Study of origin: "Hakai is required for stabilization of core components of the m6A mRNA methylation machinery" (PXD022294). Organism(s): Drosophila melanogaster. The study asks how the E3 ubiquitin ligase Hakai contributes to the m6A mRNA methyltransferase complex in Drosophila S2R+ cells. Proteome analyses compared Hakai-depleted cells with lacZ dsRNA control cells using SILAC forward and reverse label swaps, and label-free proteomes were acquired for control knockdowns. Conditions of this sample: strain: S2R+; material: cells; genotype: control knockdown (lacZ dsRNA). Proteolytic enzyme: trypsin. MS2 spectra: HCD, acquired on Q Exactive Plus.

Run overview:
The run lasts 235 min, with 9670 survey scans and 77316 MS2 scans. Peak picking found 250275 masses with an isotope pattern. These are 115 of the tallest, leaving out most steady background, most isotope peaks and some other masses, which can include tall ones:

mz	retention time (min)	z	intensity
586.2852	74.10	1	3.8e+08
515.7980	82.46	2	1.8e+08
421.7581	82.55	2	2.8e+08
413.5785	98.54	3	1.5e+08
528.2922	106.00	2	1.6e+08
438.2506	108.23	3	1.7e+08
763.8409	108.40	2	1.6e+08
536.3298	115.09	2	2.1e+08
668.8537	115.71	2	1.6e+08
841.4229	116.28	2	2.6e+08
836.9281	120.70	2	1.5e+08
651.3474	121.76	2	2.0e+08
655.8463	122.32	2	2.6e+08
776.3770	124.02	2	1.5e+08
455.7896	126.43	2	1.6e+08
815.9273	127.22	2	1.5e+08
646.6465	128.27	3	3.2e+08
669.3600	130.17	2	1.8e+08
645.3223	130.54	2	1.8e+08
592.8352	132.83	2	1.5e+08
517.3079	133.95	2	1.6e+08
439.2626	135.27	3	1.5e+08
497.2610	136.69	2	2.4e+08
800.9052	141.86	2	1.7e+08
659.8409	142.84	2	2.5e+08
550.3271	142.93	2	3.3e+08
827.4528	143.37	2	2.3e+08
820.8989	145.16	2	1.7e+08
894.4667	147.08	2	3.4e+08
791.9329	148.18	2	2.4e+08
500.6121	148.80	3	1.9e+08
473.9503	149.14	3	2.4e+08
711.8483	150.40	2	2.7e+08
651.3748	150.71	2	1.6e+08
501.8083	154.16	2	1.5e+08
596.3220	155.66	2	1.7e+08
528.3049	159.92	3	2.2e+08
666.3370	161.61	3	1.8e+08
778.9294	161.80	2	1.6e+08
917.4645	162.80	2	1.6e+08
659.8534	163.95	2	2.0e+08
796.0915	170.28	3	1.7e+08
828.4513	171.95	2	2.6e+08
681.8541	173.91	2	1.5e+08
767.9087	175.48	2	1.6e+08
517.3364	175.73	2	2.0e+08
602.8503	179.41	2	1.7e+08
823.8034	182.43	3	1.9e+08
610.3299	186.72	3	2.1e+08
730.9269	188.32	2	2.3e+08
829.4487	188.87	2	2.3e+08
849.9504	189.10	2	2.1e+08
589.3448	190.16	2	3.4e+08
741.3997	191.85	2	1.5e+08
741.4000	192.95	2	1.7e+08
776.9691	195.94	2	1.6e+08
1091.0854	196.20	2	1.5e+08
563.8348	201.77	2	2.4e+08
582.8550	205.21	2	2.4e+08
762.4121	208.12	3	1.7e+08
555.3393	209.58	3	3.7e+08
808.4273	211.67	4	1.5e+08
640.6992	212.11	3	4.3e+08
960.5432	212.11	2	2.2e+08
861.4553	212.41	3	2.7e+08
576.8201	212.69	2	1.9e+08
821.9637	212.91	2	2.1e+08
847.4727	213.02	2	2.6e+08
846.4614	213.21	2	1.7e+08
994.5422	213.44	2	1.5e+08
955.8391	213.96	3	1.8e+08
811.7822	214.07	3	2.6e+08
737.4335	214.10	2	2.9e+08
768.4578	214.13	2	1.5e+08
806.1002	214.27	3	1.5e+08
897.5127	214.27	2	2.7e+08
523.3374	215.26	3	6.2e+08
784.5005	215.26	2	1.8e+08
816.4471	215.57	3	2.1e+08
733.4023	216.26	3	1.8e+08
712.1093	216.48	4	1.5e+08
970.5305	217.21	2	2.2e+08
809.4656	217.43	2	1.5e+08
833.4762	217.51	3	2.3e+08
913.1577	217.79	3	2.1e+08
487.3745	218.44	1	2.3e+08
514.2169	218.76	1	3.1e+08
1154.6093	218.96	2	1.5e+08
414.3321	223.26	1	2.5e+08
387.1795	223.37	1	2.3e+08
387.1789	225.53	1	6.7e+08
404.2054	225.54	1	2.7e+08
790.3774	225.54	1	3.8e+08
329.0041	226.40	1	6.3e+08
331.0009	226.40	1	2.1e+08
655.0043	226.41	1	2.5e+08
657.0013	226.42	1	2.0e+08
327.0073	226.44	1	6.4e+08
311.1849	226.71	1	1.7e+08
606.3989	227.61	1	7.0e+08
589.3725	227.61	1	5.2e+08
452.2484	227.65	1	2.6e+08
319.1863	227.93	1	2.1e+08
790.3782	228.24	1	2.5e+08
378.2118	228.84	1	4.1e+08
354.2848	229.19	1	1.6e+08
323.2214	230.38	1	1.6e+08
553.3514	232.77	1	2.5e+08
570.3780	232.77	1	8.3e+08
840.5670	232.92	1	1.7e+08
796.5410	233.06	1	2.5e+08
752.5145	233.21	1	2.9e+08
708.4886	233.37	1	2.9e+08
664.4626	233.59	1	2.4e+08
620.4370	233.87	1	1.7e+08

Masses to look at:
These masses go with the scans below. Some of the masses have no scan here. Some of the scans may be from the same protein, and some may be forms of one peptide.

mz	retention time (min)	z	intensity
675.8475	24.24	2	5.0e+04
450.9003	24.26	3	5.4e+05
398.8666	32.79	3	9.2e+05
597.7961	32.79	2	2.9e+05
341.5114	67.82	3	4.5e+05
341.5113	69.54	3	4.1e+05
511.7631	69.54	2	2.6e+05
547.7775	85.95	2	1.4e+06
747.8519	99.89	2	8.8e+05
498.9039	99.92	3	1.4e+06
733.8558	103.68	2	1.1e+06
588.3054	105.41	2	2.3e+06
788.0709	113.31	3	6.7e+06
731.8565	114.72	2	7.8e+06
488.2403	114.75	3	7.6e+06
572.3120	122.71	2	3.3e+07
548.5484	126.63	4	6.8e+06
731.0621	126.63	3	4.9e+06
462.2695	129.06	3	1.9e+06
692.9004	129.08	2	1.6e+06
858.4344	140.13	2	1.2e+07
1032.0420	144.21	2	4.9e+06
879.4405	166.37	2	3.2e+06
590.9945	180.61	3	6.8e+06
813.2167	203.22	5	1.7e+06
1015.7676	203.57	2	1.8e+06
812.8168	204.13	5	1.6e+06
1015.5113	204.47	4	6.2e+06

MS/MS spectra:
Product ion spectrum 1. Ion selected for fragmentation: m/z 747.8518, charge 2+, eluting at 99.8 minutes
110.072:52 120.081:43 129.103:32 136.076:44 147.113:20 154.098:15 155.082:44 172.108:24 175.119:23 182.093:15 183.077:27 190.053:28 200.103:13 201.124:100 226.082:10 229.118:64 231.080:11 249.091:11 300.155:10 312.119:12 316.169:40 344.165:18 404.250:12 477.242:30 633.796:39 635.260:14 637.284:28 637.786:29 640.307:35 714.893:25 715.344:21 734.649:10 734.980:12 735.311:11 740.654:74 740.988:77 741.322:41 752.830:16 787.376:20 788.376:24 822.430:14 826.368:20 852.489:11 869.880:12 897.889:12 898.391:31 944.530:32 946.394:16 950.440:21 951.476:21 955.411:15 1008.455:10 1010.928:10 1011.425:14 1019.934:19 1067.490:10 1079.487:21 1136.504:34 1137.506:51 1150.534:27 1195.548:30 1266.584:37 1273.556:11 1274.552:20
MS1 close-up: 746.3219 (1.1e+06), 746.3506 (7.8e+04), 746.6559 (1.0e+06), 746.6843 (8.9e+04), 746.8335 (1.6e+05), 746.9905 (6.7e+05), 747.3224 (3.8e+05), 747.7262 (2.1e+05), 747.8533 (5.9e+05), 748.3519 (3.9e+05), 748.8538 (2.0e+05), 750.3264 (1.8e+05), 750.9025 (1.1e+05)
Top hit: DIADEESW(+31.99)IKEK
How sure: strong
Labelled peaks: 129.103 [y1-H2O], 147.113 [y1], 201.124 [a2], 229.118 [b2], 300.155 [b3], 404.250 [y3], 633.796 [y10++], 822.430 [y6], 951.476 [y7], 1195.548 [y9], 1266.584 [y10]

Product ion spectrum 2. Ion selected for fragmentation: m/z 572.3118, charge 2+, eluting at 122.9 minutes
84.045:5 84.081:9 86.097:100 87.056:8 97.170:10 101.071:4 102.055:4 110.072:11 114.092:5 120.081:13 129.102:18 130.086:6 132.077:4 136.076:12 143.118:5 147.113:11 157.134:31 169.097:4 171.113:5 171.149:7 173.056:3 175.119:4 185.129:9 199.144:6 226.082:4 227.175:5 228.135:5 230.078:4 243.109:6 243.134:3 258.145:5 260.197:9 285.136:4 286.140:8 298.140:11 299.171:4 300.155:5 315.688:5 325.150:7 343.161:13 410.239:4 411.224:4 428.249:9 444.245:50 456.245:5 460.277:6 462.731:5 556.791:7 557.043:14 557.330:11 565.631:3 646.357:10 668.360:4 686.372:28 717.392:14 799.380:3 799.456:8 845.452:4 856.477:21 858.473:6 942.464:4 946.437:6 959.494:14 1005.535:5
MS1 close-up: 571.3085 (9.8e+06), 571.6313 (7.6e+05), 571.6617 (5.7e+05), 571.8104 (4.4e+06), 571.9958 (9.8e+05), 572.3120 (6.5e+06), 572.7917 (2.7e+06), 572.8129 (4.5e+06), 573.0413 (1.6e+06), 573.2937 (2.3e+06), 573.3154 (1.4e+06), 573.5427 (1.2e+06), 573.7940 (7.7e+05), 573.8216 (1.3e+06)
Top hit: ALNQAWAELK
How sure: very strong
Labelled peaks: 84.045 [immonium E-H2O], 84.081 [immonium K-NH3], 86.097 [immonium L/I], 87.056 [immonium N], 101.071 [immonium Q], 102.055 [immonium E], 129.102 [y1-H2O], 130.086 [y1-NH3], 147.113 [y1], 157.134 [a2], 185.129 [b2], 260.197 [y2], 299.171 [b3], 460.277 [y4], 646.357 [y5], 717.392 [y6], 845.452 [y7], 942.464 [y8-NH3], 959.494 [y8]

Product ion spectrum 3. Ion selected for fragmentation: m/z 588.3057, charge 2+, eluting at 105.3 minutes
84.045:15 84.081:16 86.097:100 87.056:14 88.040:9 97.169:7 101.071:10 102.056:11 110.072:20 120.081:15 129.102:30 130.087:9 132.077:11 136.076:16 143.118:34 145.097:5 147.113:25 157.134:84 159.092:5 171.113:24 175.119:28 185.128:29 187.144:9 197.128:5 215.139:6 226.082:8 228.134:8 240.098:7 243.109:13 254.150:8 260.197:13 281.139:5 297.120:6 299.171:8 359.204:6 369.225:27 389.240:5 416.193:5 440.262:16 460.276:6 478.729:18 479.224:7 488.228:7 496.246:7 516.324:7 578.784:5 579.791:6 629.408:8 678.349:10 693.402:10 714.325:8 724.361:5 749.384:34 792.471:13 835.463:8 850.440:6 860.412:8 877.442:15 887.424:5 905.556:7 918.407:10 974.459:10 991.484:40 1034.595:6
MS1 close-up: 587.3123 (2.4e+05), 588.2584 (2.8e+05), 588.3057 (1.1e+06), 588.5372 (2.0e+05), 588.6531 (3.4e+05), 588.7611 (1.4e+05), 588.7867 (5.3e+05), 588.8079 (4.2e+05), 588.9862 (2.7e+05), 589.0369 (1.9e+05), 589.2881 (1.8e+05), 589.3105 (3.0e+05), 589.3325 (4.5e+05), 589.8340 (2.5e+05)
Compared with scan 2, this peptide measures about 31.99 Da heavier. The peaks in common include that scan's b2, b3, y1, y2 and y4. Shifted by that mass: that scan's y5 to 678.349, y6 to 749.384, y7 to 877.442, y8 to 991.484.
Top hit: ALNQAW(+31.99)AELK
How sure: strong
Labelled peaks: 84.045 [immonium E-H2O], 84.081 [immonium K-NH3], 86.097 [immonium L/I], 87.056 [immonium N], 101.071 [immonium Q], 102.056 [immonium E], 129.102 [y1-H2O], 130.087 [y1-NH3], 147.113 [y1], 157.134 [a2], 159.092 [immonium W], 185.128 [b2], 228.134 [int LN], 243.109 [int NQ], 260.197 [y2], 299.171 [b3], 389.240 [y3], 460.276 [y4], 496.246 [y8++], 579.791 [prec-NH3++], 678.349 [y5], 749.384 [y6], 860.412 [y7-NH3], 877.442 [y7], 974.459 [y8-NH3], 991.484 [y8]

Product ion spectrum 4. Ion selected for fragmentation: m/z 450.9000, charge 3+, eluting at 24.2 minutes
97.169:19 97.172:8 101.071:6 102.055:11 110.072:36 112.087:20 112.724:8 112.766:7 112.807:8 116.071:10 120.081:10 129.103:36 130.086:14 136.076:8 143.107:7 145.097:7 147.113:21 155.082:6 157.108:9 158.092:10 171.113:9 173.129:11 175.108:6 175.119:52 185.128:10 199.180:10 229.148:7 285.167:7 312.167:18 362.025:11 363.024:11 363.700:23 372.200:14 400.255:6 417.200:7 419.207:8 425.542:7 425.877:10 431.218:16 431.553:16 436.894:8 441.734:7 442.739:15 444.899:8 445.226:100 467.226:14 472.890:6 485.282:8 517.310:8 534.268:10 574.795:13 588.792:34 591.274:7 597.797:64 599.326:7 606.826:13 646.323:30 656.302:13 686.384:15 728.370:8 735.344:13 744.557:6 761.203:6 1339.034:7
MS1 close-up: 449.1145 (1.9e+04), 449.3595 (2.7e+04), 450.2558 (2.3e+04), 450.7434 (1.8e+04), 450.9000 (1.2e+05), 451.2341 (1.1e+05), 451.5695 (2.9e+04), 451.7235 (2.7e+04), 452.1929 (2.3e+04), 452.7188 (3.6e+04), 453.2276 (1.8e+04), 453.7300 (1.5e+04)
Top hit: RQSINERYER
How sure: very strong
Labelled peaks: 101.071 [immonium Q], 102.055 [immonium E], 112.087 [immonium R-NH3], 136.076 [immonium Y], 157.108 [y1-H2O], 158.092 [y1-NH3], 175.119 [y1], 285.167 [b2], 312.167 [y4++], 372.200 [b3], 442.739 [b7++], 444.899 [prec-H2O+++], 445.226 [prec-NH3+++], 467.226 [y3], 485.282 [b4], 588.792 [b9++], 597.797 [y9++], 599.326 [b5], 728.370 [b6], 735.344 [y5-NH3]

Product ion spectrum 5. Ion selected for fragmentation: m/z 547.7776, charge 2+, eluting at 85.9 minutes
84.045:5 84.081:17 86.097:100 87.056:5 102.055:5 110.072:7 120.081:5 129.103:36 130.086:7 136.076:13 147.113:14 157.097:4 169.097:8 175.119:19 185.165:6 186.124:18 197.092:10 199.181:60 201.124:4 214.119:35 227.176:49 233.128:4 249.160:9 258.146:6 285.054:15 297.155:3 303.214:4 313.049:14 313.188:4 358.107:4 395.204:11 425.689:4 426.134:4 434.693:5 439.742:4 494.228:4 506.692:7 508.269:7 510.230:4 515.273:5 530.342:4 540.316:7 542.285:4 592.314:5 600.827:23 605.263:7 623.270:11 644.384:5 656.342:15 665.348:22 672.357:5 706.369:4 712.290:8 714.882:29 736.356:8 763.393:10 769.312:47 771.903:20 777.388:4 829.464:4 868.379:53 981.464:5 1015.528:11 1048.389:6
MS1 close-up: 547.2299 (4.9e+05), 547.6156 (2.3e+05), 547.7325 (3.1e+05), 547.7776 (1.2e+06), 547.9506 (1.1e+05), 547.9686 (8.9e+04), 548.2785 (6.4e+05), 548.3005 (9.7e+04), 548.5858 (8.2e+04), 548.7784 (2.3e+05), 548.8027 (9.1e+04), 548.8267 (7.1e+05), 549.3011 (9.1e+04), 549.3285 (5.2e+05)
Top hit: LLVGSDDYGR
How sure: very strong
Labelled peaks: 86.097 [immonium L/I], 129.103 [int VG-CO], 136.076 [immonium Y], 157.097 [int VG], 175.119 [y1], 199.181 [a2], 227.176 [b2], 395.204 [y3], 425.689 [y8-H2O++], 434.693 [y8++], 510.230 [y4], 712.290 [y6], 769.312 [y7], 868.379 [y8], 981.464 [y9]

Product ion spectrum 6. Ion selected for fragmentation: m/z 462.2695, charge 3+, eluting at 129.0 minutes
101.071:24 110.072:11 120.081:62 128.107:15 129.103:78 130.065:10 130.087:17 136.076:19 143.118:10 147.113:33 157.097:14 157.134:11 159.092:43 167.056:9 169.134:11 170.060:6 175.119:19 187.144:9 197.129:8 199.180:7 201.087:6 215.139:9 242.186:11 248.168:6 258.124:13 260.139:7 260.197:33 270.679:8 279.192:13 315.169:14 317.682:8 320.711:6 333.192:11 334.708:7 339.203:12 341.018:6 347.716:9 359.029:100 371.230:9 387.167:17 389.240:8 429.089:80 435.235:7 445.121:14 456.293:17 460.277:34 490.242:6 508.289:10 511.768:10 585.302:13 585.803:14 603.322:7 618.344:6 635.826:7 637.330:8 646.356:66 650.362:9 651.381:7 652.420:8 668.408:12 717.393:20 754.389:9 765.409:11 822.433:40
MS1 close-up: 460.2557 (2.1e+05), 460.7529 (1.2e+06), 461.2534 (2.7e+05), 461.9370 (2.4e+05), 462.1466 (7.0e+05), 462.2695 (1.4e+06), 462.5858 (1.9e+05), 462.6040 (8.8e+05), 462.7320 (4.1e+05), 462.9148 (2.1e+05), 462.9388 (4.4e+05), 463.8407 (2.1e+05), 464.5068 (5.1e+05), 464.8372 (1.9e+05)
Against scan 2, this peptide measures about 241.18 Da heavier. The peaks in common include that scan's y1, y2, y4, y5 and y6.
Top hit: LKALNQAWAELK
How sure: very strong
Labelled peaks: 101.071 [immonium Q], 129.103 [y1-H2O], 130.087 [y1-NH3], 147.113 [y1], 159.092 [immonium W], 242.186 [b2], 260.197 [y2], 270.679 [b5++], 315.169 [y5-NH3++], 334.708 [b6++], 371.230 [y3-H2O], 387.167 [int WAE], 389.240 [y3], 460.277 [y4], 646.356 [y5], 651.381 [b6-NH3], 668.408 [b6], 717.393 [y6]

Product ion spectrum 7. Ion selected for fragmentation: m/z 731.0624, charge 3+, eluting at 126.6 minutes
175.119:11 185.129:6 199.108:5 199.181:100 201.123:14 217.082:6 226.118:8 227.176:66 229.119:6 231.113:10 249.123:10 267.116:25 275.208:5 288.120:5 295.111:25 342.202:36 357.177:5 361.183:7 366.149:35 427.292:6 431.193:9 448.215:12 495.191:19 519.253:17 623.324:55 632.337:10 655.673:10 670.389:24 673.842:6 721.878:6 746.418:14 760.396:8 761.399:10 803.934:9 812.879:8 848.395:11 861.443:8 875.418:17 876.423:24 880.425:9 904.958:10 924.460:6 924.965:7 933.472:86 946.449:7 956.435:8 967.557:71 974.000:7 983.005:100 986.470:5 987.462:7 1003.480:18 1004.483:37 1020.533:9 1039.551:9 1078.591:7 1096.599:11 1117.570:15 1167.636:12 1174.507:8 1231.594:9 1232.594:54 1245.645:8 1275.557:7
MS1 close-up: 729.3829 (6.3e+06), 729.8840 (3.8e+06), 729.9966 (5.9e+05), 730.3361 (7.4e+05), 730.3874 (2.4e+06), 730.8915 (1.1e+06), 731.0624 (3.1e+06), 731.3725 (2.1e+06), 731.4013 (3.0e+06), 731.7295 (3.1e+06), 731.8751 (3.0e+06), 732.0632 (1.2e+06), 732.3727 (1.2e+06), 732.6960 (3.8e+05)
Top hit: LLVGSDDYGRDLTGVQNLKK
How sure: strong
Labelled peaks: 199.181 [a2], 227.176 [b2], 275.208 [y2], 655.673 [y18+++], 746.418 [y13++], 803.934 [y14++], 861.443 [y15++], 904.958 [y16++], 924.460 [y17-H2O++], 924.965 [y17-NH3++], 933.472 [y17++], 974.000 [y18-H2O++], 983.005 [y18++], 1039.551 [y19++]
Another precursor seems to contribute: M(+15.99)FAEPSLPINQAK, charge 2, m/z 731.37; its peaks: 295.111 [b2], 366.149 [b3], 495.191 [b4], 670.389 [y6], 967.557 [y9], 1096.599 [y10], 1167.636 [y11]

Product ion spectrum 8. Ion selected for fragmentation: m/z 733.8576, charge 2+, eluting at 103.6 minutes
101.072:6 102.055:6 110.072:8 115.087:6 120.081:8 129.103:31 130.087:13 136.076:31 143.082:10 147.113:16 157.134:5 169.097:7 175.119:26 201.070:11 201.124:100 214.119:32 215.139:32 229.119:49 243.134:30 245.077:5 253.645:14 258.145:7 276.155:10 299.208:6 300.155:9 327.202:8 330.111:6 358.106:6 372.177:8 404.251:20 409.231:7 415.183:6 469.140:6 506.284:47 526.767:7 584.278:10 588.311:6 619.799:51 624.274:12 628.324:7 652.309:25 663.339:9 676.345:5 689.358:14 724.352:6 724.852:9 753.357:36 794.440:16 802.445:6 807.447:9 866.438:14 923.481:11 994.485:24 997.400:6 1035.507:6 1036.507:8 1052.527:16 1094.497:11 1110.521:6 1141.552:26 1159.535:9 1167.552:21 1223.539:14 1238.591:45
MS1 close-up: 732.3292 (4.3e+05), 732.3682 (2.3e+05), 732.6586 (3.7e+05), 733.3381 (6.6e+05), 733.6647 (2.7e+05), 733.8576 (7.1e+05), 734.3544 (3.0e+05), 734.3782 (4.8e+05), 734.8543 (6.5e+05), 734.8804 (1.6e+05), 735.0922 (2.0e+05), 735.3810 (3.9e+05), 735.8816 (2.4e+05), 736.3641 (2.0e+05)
Against scan 1, this peptide measures about 27.99 Da lighter. The peaks in common include that scan's b2, b3, y1 and y3. Moved by the same mass, divided by the ion's charge: scan 1's y6 to 794.440, y7 to 923.481, y9 to 1167.552, y10 to 1238.591, y10++ to 619.799.
Top hit: DIADEESW(+3.99)IKEK
How sure: strong
Labelled peaks: 102.055 [immonium E], 129.103 [y1-H2O], 130.087 [y1-NH3], 147.113 [y1], 201.124 [a2], 229.119 [b2], 245.077 [int DE], 258.145 [y2-H2O], 276.155 [y2], 300.155 [b3], 404.251 [y3], 415.183 [b4], 526.767 [y8++], 584.278 [y9++], 619.799 [y10++], 676.345 [y11++], 724.852 [prec-H2O++], 794.440 [y6], 923.481 [y7], 1035.507 [y8-NH3], 1052.527 [y8], 1167.552 [y9], 1238.591 [y10]

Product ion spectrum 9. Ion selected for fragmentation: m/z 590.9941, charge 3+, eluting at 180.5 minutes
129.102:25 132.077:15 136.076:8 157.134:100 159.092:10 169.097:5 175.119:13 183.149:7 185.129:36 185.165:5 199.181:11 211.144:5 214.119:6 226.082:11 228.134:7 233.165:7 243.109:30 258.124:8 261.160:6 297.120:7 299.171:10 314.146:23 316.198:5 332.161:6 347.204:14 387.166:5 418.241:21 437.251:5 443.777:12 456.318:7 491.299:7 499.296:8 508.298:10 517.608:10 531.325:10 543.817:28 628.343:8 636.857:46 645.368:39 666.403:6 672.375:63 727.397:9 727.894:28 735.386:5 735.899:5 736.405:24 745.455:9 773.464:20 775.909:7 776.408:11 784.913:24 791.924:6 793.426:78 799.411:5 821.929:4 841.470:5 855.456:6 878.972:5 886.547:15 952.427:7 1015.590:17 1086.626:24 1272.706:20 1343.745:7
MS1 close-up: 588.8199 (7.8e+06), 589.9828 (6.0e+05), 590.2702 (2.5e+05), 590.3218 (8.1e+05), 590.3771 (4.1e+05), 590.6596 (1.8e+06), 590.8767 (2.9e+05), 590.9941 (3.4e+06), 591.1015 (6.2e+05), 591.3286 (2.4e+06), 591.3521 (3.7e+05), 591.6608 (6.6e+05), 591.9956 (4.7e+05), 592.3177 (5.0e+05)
Top hit: ALNQAWAELKNLAATR with an M+1 precursor
How sure: very strong
Labelled peaks: 157.134 [a2], 159.092 [immonium W], 175.119 [y1], 185.129 [b2], 228.134 [int LN], 243.109 [int NQ], 258.124 [int AW], 299.171 [b3], 314.146 [int NQA], 347.204 [y3], 387.166 [int WAE], 418.241 [y4], 443.777 [y8++], 499.296 [y9-H2O++], 508.298 [y9++], 531.325 [y5], 543.817 [y10++], 628.343 [y6-NH3], 636.857 [y11++], 645.368 [y6], 672.375 [y12++], 727.397 [y13-H2O++], 727.894 [y13-NH3++], 736.405 [y13++], 773.464 [y7], 784.913 [y14-NH3++], 793.426 [y14++], 886.547 [y8], 1015.590 [y9], 1086.626 [y10], 1272.706 [y11], 1343.745 [y12]

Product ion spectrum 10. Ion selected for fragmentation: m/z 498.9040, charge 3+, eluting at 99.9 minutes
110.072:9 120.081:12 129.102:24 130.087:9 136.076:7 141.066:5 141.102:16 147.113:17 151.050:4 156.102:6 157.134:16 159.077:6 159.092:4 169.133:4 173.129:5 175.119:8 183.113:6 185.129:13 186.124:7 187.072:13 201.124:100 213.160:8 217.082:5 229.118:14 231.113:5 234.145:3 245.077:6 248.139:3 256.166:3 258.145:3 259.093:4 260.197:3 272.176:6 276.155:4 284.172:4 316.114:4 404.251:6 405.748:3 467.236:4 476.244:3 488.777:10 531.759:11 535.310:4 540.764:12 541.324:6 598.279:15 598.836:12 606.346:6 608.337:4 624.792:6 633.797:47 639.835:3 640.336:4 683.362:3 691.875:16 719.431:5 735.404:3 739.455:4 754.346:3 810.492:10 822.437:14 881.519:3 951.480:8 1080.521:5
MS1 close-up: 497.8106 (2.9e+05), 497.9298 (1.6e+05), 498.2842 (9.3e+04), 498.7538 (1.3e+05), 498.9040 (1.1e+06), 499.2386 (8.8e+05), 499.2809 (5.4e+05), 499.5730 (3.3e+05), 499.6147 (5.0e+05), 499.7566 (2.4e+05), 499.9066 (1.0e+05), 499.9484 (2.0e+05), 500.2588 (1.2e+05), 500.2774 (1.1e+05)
Same neutral mass as scan 1, at another charge and at about the same time. Recurring here: scan 1's b2, y1, y3, y6, y7 and y10++.
Top hit: DIADEESW(+31.99)IKEK
How sure: strong
Labelled peaks: 129.102 [y1-H2O], 130.087 [y1-NH3], 147.113 [y1], 157.134 [int IA-CO], 159.077 [int AD-CO], 159.092 [immonium W], 185.129 [int IA], 187.072 [int AD], 201.124 [a2], 217.082 [int ES], 229.118 [b2], 245.077 [int DE], 258.145 [y2-H2O], 259.093 [int EE], 276.155 [y2], 316.114 [int ADE], 404.251 [y3], 467.236 [y7-H2O++], 476.244 [y7++], 531.759 [y8-H2O++], 540.764 [y8++], 598.279 [y9++], 624.792 [y10-H2O++], 633.797 [y10++], 735.404 [y5], 822.437 [y6], 951.480 [y7], 1080.521 [y8]

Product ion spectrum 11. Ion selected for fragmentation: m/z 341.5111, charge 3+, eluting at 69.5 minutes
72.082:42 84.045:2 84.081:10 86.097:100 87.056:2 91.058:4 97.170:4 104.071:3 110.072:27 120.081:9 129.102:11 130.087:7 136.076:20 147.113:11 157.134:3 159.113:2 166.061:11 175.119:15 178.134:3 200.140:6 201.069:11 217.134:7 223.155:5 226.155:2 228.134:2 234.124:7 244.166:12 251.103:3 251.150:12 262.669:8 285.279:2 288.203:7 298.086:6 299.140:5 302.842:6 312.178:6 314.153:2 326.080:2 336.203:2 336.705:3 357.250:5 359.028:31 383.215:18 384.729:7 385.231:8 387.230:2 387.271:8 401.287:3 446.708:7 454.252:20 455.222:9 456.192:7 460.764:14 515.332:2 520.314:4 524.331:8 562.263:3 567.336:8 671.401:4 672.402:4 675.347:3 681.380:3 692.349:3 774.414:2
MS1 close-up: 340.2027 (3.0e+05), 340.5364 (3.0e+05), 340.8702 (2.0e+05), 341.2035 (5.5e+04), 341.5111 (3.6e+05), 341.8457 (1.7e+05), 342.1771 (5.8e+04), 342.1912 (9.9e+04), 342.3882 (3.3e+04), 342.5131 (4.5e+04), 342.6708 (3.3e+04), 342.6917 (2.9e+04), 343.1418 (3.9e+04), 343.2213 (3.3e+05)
Top hit: IC(+125.05)NLAAHR
How sure: very strong
Labelled peaks: 86.097 [immonium L/I], 87.056 [immonium N], 110.072 [immonium H], 175.119 [y1], 312.178 [y2], 314.153 [a2], 383.215 [y3], 446.708 [y7-NH3++], 454.252 [y4], 455.222 [y7++], 456.192 [b3], 567.336 [y5], 681.380 [y6]

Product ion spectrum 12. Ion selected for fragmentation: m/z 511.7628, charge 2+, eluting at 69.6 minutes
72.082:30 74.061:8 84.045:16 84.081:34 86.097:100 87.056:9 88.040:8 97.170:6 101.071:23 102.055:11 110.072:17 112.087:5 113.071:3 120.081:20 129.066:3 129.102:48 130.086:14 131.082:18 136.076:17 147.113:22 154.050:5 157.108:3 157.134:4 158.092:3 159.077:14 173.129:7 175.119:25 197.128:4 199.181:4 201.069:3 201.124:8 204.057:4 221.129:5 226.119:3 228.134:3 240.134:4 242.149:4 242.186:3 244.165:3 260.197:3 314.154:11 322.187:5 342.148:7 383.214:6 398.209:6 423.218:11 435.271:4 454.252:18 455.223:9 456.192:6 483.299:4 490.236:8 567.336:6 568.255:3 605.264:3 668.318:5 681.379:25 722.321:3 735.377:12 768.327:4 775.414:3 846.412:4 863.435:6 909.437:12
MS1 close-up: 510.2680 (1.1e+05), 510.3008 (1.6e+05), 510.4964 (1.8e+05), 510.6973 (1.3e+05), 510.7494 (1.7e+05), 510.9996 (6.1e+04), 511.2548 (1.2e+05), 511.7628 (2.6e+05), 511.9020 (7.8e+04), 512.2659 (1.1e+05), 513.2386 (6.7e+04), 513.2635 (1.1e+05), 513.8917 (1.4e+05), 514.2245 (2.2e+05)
Same neutral mass as scan 11, in a different charge state and at about the same time. Recurring here: that scan's b3, y1, y3, y4, y5, y6 and y7++.
Top hit: IC(+125.05)NLAAHR
How sure: very strong
Labelled peaks: 86.097 [immonium L/I], 87.056 [immonium N], 110.072 [immonium H], 112.087 [immonium R-NH3], 157.108 [y1-H2O], 158.092 [y1-NH3], 175.119 [y1], 314.154 [a2], 342.148 [b2], 383.214 [y3], 454.252 [y4], 455.223 [y7++], 456.192 [b3], 567.336 [y5], 681.379 [y6], 909.437 [y7]

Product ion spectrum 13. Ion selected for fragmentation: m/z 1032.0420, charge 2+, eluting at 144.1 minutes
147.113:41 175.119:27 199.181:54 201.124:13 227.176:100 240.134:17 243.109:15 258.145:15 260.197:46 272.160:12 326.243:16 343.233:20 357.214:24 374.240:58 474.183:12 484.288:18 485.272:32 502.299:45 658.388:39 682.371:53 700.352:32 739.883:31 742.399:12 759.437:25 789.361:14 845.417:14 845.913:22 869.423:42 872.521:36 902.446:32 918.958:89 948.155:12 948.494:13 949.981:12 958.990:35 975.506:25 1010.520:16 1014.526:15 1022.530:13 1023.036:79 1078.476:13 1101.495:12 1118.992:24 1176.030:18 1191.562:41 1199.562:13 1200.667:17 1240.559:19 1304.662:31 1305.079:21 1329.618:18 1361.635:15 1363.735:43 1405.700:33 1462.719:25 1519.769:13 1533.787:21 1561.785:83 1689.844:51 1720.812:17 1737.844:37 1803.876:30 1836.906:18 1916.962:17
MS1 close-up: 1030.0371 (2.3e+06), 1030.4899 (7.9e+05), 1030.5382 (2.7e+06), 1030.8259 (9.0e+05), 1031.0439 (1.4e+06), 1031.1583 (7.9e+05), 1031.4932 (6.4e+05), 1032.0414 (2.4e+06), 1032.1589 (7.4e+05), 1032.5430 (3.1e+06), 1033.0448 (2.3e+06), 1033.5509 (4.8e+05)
Compared with scan 7, the neutral mass is about 128.10 Da lighter. Recurring here: that scan's b2. Moved by the same mass, divided by the ion's charge: that scan's y2 to 147.113 (y1 here), y13++ to 682.371 (y12++ here), y14++ to 739.883 (y13++ here), y17++ to 869.423 (y16++ here), y18++ to 918.958 (y17++ here).
Top hit: LLVGSDDYGRDLTGVQNLK
How sure: very strong
Labelled peaks: 147.113 [y1], 199.181 [a2], 227.176 [b2], 240.134 [int TGV-H2O], 243.109 [int QN], 258.145 [int TGV], 260.197 [y2], 272.160 [int LTG], 326.243 [b3], 357.214 [y3-NH3], 374.240 [y3], 484.288 [y4-H2O], 485.272 [y4-NH3], 502.299 [y4], 658.388 [y6], 682.371 [y12++], 700.352 [b7], 739.883 [y13++], 759.437 [y7], 869.423 [y16++], 872.521 [y8], 902.446 [b17++], 918.958 [y17++], 949.981 [b18-H2O++], 958.990 [b18++], 975.506 [y18++], 1023.036 [prec-H2O++], 1191.562 [b11], 1200.667 [y11], 1363.735 [y12], 1405.700 [b13], 1462.719 [b14], 1533.787 [a15], 1561.785 [b15], 1689.844 [b16], 1720.812 [y16-NH3], 1737.844 [y16], 1803.876 [b17], 1836.906 [y17], 1916.962 [b18]

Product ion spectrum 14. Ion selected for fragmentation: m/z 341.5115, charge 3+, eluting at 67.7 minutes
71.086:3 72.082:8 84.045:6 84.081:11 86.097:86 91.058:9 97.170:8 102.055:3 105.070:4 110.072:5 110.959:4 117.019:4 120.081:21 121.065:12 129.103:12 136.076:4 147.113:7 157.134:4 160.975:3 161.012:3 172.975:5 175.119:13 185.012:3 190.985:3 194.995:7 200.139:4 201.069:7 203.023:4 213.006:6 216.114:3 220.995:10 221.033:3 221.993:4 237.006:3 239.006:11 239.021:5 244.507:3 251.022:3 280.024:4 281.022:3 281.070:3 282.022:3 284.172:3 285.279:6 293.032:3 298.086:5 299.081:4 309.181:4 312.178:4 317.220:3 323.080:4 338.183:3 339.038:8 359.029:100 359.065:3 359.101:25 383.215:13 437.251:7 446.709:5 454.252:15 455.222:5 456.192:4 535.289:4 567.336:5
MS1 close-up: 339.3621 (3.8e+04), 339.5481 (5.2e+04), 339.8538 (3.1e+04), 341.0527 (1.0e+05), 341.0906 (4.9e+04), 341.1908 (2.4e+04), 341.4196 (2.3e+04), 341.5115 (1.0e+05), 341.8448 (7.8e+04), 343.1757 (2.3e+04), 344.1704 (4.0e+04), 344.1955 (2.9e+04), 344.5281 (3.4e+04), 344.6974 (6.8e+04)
The same precursor as scan 11, but 2 min earlier. The peaks in common include that scan's b3, y1, y2, y3, y4, y5 and y7++.
Top hit: IC(+125.05)NLAAHR
How sure: very strong
Labelled peaks: 86.097 [immonium L/I], 110.072 [immonium H], 175.119 [y1], 284.172 [y5++], 312.178 [y2], 383.215 [y3], 446.709 [y7-NH3++], 454.252 [y4], 455.222 [y7++], 456.192 [b3], 567.336 [y5]

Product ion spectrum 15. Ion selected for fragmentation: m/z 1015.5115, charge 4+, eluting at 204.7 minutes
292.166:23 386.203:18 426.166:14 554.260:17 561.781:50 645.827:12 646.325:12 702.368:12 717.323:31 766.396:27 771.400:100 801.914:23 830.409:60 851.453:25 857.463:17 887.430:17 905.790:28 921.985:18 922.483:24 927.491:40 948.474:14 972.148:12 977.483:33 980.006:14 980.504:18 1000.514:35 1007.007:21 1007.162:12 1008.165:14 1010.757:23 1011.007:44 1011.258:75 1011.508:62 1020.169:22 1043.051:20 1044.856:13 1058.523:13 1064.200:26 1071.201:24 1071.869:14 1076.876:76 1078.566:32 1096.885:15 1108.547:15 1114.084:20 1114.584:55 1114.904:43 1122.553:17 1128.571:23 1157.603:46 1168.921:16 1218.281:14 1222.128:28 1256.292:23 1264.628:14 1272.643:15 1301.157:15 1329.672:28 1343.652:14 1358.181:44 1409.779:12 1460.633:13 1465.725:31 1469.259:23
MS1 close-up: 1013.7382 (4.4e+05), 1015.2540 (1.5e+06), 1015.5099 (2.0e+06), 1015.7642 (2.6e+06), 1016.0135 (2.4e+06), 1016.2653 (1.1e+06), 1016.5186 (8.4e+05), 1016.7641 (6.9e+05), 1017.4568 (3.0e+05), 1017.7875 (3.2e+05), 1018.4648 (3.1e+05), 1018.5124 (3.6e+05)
Top hit: RLEAELGSHEPAIQAVQEAGEKLM(+15.99)DVSNLGVPEIEQR
How sure: strong
Labelled peaks: 386.203 [y6++], 561.781 [b10++], 645.827 [b12++], 646.325 [b12++ isotope], 702.368 [b13++], 766.396 [b14++], 771.400 [y6], 801.914 [b15++], 851.453 [b16++], 922.483 [y16++], 927.491 [y8], 980.006 [b18++], 980.504 [b18++ isotope], 1007.007 [b19-NH3++], 1007.162 [b28+++], 1011.007 [prec-H2O++++], 1011.258 [prec-NH3++++], 1011.508 [prec-NH3++++ isotope], 1044.856 [b29+++], 1096.885 [b31+++], 1108.547 [b21++], 1122.553 [b10], 1264.628 [y23++], 1272.643 [b12-H2O], 1469.259 [y27++]

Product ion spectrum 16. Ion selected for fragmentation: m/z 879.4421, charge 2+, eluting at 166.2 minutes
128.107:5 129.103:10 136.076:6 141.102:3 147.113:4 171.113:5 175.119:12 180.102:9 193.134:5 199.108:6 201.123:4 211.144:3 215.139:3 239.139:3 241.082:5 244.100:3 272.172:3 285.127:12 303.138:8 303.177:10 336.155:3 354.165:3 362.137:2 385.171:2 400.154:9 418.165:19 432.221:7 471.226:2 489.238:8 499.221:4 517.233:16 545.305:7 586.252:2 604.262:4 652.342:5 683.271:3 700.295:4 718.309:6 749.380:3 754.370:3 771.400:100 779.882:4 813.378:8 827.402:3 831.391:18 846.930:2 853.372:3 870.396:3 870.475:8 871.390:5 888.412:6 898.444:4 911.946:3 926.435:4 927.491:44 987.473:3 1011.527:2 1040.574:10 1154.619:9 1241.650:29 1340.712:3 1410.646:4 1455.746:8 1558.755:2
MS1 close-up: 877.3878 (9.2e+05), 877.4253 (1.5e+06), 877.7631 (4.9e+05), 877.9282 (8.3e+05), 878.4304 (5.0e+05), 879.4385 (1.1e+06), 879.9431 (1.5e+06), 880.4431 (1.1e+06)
Top hit: (+42.01)-LM(+15.99)DVSNLGVPEIEQR
How sure: moderate
Labelled peaks: 128.107 [a1], 171.113 [int LG], 175.119 [y1], 239.139 [b2-CH4SO], 285.127 [b2-H2O], 303.138 [b2], 303.177 [y2], 354.165 [b3-CH4SO], 362.137 [int M(+15.99)DV], 400.154 [b3-H2O], 418.165 [b3], 432.221 [y3], 489.238 [a4], 499.221 [b4-H2O], 517.233 [b4], 545.305 [y4], 586.252 [b5-H2O], 604.262 [b5], 700.295 [b6-H2O], 718.309 [b6], 754.370 [y6-NH3], 771.400 [y6], 813.378 [b7-H2O], 831.391 [b7], 870.396 [b8-H2O], 870.475 [y7], 871.390 [b8-NH3], 888.412 [b8], 927.491 [y8], 987.473 [b9], 1040.574 [y9], 1154.619 [y10], 1241.650 [y11], 1340.712 [y12], 1455.746 [y13]

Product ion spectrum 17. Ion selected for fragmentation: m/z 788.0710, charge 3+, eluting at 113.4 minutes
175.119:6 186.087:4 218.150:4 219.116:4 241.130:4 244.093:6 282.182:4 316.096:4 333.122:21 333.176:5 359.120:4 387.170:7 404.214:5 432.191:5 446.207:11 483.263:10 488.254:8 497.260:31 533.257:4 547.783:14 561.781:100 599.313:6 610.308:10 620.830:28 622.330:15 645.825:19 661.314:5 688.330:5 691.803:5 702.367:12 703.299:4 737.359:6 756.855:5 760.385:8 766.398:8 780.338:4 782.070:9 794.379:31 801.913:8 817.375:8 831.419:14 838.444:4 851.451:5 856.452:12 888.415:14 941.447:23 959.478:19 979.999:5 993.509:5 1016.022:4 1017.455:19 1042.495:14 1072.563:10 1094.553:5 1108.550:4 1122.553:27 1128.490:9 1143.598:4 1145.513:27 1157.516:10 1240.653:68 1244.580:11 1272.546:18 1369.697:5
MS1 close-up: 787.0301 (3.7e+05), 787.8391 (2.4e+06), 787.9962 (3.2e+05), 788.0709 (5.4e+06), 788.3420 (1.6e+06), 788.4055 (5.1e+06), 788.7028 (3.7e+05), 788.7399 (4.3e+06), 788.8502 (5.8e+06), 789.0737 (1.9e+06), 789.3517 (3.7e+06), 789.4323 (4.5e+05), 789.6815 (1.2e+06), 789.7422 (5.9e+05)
Against scan 15, this peptide measures about 1696.83 Da lighter. Shared peaks include that scan's b10++, b12++, b13++, b14++, b15++, b16++, b18++ and b21++. Moved by the same mass, divided by the ion's charge: scan 15's y27++ to 620.830 (y12++ here).
Top hit: RLEAELGSHEPAIQAVQEAGEK
How sure: very strong
Labelled peaks: 282.182 [int PAI], 333.176 [y3], 404.214 [y4], 488.254 [b9-H2O++], 497.260 [b9++], 533.257 [y5], 561.781 [b10++], 599.313 [b5], 610.308 [b11++], 620.830 [y12++], 645.825 [b12++], 661.314 [y6], 702.367 [b13++], 760.385 [y7], 766.398 [b14++], 782.070 [prec-H2O+++], 801.913 [b15++], 831.419 [y8], 838.444 [b8-H2O], 851.451 [b16++], 856.452 [b8], 959.478 [y9], 979.999 [b18++], 993.509 [b9], 1072.563 [y10], 1094.553 [y21-H2O++], 1108.550 [b21++], 1122.553 [b10], 1143.598 [y11], 1240.653 [y12], 1369.697 [y13]

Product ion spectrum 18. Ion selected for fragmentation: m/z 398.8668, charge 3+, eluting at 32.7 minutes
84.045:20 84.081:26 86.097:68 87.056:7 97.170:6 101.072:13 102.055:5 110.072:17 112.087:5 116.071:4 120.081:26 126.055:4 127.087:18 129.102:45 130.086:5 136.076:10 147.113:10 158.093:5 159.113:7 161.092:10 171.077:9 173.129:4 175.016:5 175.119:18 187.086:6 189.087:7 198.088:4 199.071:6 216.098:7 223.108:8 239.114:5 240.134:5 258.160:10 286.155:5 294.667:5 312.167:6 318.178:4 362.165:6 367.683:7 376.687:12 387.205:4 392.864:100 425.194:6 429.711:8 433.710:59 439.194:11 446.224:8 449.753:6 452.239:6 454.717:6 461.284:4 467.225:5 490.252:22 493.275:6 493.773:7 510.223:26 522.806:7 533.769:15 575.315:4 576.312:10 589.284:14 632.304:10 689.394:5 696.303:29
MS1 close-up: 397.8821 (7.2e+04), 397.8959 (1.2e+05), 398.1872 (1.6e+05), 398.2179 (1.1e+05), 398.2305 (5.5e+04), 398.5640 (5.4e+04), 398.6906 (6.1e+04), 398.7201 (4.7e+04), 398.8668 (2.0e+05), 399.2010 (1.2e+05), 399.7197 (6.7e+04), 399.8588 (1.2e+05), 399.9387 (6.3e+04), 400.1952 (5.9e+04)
Compared with scan 4, the neutral mass is about 156.10 Da lighter. Shared peaks include that scan's y1, y3 and y4++. Shifted by that mass: that scan's b3 to 216.098 (b2 here).
Top hit: QSINERYER
How sure: very strong
Labelled peaks: 84.045 [immonium E-H2O], 86.097 [immonium L/I], 87.056 [immonium N], 101.072 [a1], 102.055 [immonium E], 112.087 [immonium R-NH3], 136.076 [immonium Y], 158.093 [y1-NH3], 175.119 [y1], 198.088 [b2-H2O], 199.071 [b2-NH3], 216.098 [b2], 312.167 [y4++], 367.683 [y5-H2O++], 376.687 [y5++], 392.864 [prec-H2O+++], 425.194 [y6-NH3++], 433.710 [y6++], 446.224 [b7++], 467.225 [y3], 490.252 [y7++], 533.769 [y8++]

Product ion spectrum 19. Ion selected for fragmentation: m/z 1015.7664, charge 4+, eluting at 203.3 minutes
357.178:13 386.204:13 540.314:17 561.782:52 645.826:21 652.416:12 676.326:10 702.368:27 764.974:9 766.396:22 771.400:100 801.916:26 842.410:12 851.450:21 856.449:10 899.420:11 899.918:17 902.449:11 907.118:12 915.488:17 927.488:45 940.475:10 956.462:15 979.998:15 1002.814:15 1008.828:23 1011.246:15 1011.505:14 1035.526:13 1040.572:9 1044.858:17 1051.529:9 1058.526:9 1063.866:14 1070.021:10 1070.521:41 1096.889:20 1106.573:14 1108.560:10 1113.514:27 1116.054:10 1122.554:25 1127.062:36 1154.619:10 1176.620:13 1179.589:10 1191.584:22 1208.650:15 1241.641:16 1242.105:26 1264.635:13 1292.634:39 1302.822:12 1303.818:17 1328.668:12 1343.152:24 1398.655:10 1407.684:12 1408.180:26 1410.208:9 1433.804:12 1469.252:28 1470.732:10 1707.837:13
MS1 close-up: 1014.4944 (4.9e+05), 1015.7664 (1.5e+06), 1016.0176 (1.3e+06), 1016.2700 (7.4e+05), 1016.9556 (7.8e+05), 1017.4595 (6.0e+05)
Top hit: RLEAELGSHEPAIQAVQEAGEKLM(+15.99)DVSNLGVPEIEQR with an M+1 precursor
How sure: strong
Labelled peaks: 357.178 [int VQE], 386.204 [y6++], 561.782 [b10++], 645.826 [b12++], 702.368 [b13++], 766.396 [b14++], 771.400 [y6], 801.916 [b15++], 851.450 [b16++], 856.449 [b8], 907.118 [b25+++], 927.488 [y8], 979.998 [b18++], 1035.526 [b20-NH3++], 1040.572 [y9], 1044.858 [b29+++], 1063.866 [b30+++], 1096.889 [b31+++], 1108.560 [b21++], 1122.554 [b10], 1154.619 [y10], 1179.589 [y21++], 1241.641 [y11], 1264.635 [y23++], 1328.668 [y24++], 1469.252 [y27++]

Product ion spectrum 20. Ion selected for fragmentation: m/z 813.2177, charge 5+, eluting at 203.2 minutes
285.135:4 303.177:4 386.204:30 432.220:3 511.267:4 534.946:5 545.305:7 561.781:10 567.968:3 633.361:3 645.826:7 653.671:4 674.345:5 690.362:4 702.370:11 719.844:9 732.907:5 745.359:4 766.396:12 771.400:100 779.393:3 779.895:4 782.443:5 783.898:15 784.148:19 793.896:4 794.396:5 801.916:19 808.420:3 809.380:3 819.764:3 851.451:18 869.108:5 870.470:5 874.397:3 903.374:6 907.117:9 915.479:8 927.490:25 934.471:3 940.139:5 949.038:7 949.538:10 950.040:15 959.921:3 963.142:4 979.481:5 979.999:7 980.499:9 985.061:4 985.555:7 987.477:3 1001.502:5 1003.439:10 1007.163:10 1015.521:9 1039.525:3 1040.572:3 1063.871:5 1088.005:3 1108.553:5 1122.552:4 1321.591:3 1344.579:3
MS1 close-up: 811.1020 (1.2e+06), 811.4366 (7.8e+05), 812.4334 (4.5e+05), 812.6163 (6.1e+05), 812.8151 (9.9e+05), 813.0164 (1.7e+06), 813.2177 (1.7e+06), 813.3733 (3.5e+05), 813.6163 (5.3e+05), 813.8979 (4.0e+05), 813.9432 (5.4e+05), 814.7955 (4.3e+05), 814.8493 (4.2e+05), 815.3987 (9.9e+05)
Top hit: RLEAELGSHEPAIQAVQEAGEKLM(+15.99)DVSNLGVPEIEQR with an M+3 precursor
How sure: strong
Labelled peaks: 303.177 [y2], 386.204 [y6++], 432.220 [y3], 511.267 [b14+++], 534.946 [b15+++], 545.305 [y4], 561.781 [b10++], 567.968 [b16+++], 645.826 [b12++], 653.671 [b18+++], 674.345 [y5], 702.370 [b13++], 766.396 [b14++], 771.400 [y6], 801.916 [b15++], 819.764 [b23+++], 851.451 [b16++], 870.470 [y7], 907.117 [b25+++], 915.479 [b17++], 927.490 [y8], 940.139 [b26+++], 979.999 [b18++], 980.499 [b18++ isotope], 1007.163 [b28+++], 1015.521 [b19++], 1040.572 [y9], 1063.871 [b30+++], 1108.553 [b21++], 1122.552 [b10]

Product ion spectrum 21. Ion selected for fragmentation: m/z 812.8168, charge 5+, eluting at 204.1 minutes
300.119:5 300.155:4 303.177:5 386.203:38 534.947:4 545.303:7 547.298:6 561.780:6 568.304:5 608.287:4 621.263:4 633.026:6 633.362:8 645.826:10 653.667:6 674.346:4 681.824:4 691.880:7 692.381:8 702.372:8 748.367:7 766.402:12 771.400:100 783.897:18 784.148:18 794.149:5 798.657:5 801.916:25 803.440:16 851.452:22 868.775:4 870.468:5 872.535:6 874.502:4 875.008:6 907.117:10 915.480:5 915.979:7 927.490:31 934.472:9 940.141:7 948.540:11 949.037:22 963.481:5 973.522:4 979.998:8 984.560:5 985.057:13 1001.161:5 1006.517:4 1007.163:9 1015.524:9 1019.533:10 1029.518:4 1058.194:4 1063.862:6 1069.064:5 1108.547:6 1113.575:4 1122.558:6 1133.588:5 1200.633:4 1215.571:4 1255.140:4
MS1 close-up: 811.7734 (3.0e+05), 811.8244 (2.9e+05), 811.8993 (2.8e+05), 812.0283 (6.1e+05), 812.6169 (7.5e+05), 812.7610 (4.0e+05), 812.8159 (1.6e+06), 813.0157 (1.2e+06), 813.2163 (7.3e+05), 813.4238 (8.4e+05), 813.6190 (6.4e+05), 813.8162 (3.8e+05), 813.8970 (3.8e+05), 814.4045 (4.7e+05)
Top hit: RLEAELGSHEPAIQAVQEAGEKLM(+15.99)DVSNLGVPEIEQR with an M+1 precursor
How sure: strong
Labelled peaks: 300.155 [int ELG], 303.177 [y2], 386.203 [y6++], 534.947 [b15+++], 545.303 [y4], 561.780 [b10++], 645.826 [b12++], 653.667 [b18+++], 674.346 [y5], 702.372 [b13++], 766.402 [b14++], 771.400 [y6], 801.916 [b15++], 851.452 [b16++], 868.775 [b24+++], 870.468 [y7], 907.117 [b25+++], 915.480 [b17++], 915.979 [b17++ isotope], 927.490 [y8], 940.141 [b26+++], 979.998 [b18++], 1006.517 [b19-H2O++], 1007.163 [b28+++], 1015.524 [b19++], 1063.862 [b30+++], 1108.547 [b21++], 1122.558 [b10]

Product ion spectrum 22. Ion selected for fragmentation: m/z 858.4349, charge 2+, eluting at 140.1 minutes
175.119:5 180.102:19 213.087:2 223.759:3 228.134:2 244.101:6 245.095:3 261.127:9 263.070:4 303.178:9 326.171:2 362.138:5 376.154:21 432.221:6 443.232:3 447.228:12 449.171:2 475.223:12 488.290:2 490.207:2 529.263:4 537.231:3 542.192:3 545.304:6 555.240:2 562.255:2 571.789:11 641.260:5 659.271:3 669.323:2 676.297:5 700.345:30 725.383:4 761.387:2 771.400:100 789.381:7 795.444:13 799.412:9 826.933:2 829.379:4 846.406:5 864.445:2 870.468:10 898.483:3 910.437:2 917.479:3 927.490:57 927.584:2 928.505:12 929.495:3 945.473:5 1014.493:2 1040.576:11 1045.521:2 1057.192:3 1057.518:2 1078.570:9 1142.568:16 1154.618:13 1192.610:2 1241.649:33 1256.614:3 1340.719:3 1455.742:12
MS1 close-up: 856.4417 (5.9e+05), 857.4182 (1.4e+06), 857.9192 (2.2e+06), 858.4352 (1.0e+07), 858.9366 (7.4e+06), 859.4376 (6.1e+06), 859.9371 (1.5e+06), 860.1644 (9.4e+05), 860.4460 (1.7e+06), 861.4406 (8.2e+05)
Top hit: LM(+15.99)DVSNLGVPEIEQR
How sure: very strong
Labelled peaks: 175.119 [y1], 228.134 [int NL], 261.127 [b2], 263.070 [int M(+15.99)D], 303.178 [y2], 326.171 [int VPE], 362.138 [int M(+15.99)DV], 376.154 [b3], 432.221 [y3], 447.228 [a4], 449.171 [int M(+15.99)DVS], 475.223 [b4], 545.304 [y4], 562.255 [b5], 659.271 [b6-NH3], 676.297 [b6], 725.383 [b7-CH4SO], 761.387 [a7], 771.400 [y6], 789.381 [b7], 829.379 [b8-NH3], 846.406 [b8], 870.468 [y7], 917.479 [a9], 927.490 [y8], 945.473 [b9], 1040.576 [y9], 1154.618 [y10], 1241.649 [y11], 1340.719 [y12], 1455.742 [y13]
Another precursor seems to contribute: ETLNNPM(+15.99)VVPIC(+125.05)SR, charge 2, m/z 857.42; its peaks: 490.207 [y3], 669.323 [b6], 700.345 [y5], 799.412 [y6], 898.483 [y7], 1014.493 [b9], 1045.521 [y8], 1142.568 [y9], 1256.614 [y10]

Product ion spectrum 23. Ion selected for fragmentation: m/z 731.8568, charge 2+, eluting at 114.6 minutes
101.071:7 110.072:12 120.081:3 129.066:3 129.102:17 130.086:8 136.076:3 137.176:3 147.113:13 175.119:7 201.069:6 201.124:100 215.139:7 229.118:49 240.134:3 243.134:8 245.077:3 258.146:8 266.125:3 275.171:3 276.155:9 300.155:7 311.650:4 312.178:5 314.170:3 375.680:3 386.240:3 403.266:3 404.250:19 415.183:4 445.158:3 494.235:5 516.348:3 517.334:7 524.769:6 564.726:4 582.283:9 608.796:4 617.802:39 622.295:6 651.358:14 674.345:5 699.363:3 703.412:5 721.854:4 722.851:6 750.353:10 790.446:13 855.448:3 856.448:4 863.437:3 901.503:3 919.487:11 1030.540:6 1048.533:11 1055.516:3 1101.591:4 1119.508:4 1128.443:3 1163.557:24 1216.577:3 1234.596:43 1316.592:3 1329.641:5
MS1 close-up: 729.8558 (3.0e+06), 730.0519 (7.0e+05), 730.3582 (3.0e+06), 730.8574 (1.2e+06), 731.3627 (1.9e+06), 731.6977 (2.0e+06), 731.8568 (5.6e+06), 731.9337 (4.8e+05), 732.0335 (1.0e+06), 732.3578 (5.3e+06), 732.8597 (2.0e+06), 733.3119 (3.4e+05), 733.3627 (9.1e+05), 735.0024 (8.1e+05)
Compared with scan 8, the neutral mass is about 4.00 Da lighter. Shared peaks include scan 8's b2, b3, b4, y1, y2 and y3. Shifted by that mass, divided by the ion's charge: that scan's y6 to 790.446, y7 to 919.487, y8 to 1048.533, y8++ to 524.769, y9 to 1163.557.
Top hit: DIADEESWIKEK
How sure: very strong
Labelled peaks: 129.102 [y1-H2O], 130.086 [y1-NH3], 147.113 [y1], 201.124 [a2], 229.118 [b2], 245.077 [int DE], 258.146 [y2-H2O], 276.155 [y2], 300.155 [b3], 386.240 [y3-H2O], 404.250 [y3], 415.183 [b4], 445.158 [int ADEE], 517.334 [y4], 524.769 [y8++], 582.283 [y9++], 608.796 [y10-H2O++], 617.802 [y10++], 674.345 [y11++], 703.412 [y5], 722.851 [prec-H2O++], 790.446 [y6], 919.487 [y7], 1048.533 [y8], 1163.557 [y9], 1216.577 [y10-H2O], 1234.596 [y10], 1316.592 [b11]

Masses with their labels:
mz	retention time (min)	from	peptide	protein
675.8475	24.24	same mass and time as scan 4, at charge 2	RQSINERYER	alpha-Spec
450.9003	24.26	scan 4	RQSINERYER	alpha-Spec
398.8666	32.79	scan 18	QSINERYER	alpha-Spec
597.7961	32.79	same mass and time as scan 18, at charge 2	QSINERYER	alpha-Spec
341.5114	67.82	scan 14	IC(+125.05)NLAAHR	alpha-Spec
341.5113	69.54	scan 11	IC(+125.05)NLAAHR	alpha-Spec
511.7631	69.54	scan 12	IC(+125.05)NLAAHR	alpha-Spec
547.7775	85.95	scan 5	LLVGSDDYGR	alpha-Spec
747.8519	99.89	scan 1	DIADEESW(+31.99)IKEK	alpha-Spec
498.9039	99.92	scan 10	DIADEESW(+31.99)IKEK	alpha-Spec
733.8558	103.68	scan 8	DIADEESW(+3.99)IKEK	alpha-Spec
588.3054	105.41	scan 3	ALNQAW(+31.99)AELK	alpha-Spec
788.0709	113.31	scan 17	RLEAELGSHEPAIQAVQEAGEK	alpha-Spec
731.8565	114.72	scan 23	DIADEESWIKEK	alpha-Spec
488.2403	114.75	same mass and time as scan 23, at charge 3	DIADEESWIKEK	alpha-Spec
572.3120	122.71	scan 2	ALNQAWAELK	alpha-Spec
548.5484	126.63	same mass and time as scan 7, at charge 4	LLVGSDDYGRDLTGVQNLKK	alpha-Spec
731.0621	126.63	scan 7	LLVGSDDYGRDLTGVQNLKK	alpha-Spec
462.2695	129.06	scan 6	LKALNQAWAELK	alpha-Spec
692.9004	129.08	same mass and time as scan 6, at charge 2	LKALNQAWAELK	alpha-Spec
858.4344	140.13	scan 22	LM(+15.99)DVSNLGVPEIEQR	alpha-Spec
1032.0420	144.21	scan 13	LLVGSDDYGRDLTGVQNLK	alpha-Spec
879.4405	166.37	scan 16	(+42.01)-LM(+15.99)DVSNLGVPEIEQR (uncertain)	alpha-Spec, if the peptide is right
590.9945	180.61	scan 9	ALNQAWAELKNLAATR with an M+1 precursor	alpha-Spec
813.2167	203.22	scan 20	RLEAELGSHEPAIQAVQEAGEKLM(+15.99)DVSNLGVPEIEQR with an M+3 precursor	alpha-Spec
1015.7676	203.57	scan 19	RLEAELGSHEPAIQAVQEAGEKLM(+15.99)DVSNLGVPEIEQR with an M+1 precursor	alpha-Spec
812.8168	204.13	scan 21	RLEAELGSHEPAIQAVQEAGEKLM(+15.99)DVSNLGVPEIEQR with an M+1 precursor	alpha-Spec
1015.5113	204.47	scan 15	RLEAELGSHEPAIQAVQEAGEKLM(+15.99)DVSNLGVPEIEQR	alpha-Spec

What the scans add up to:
- Scans 1, 2, 3, 4, 5, 6, 7, 8, 9, 10, 11, 12, 13, 14, 15, 17, 18, 19, 20, 21, 22 and 23: 13 peptides of Spectrin alpha chain (alpha-Spec, P13395). These scans cover residues 1687-1704, 1720-1731, 1733-1752 and 1756-1810 of its 2415 residues. Scan 16 may belong here too.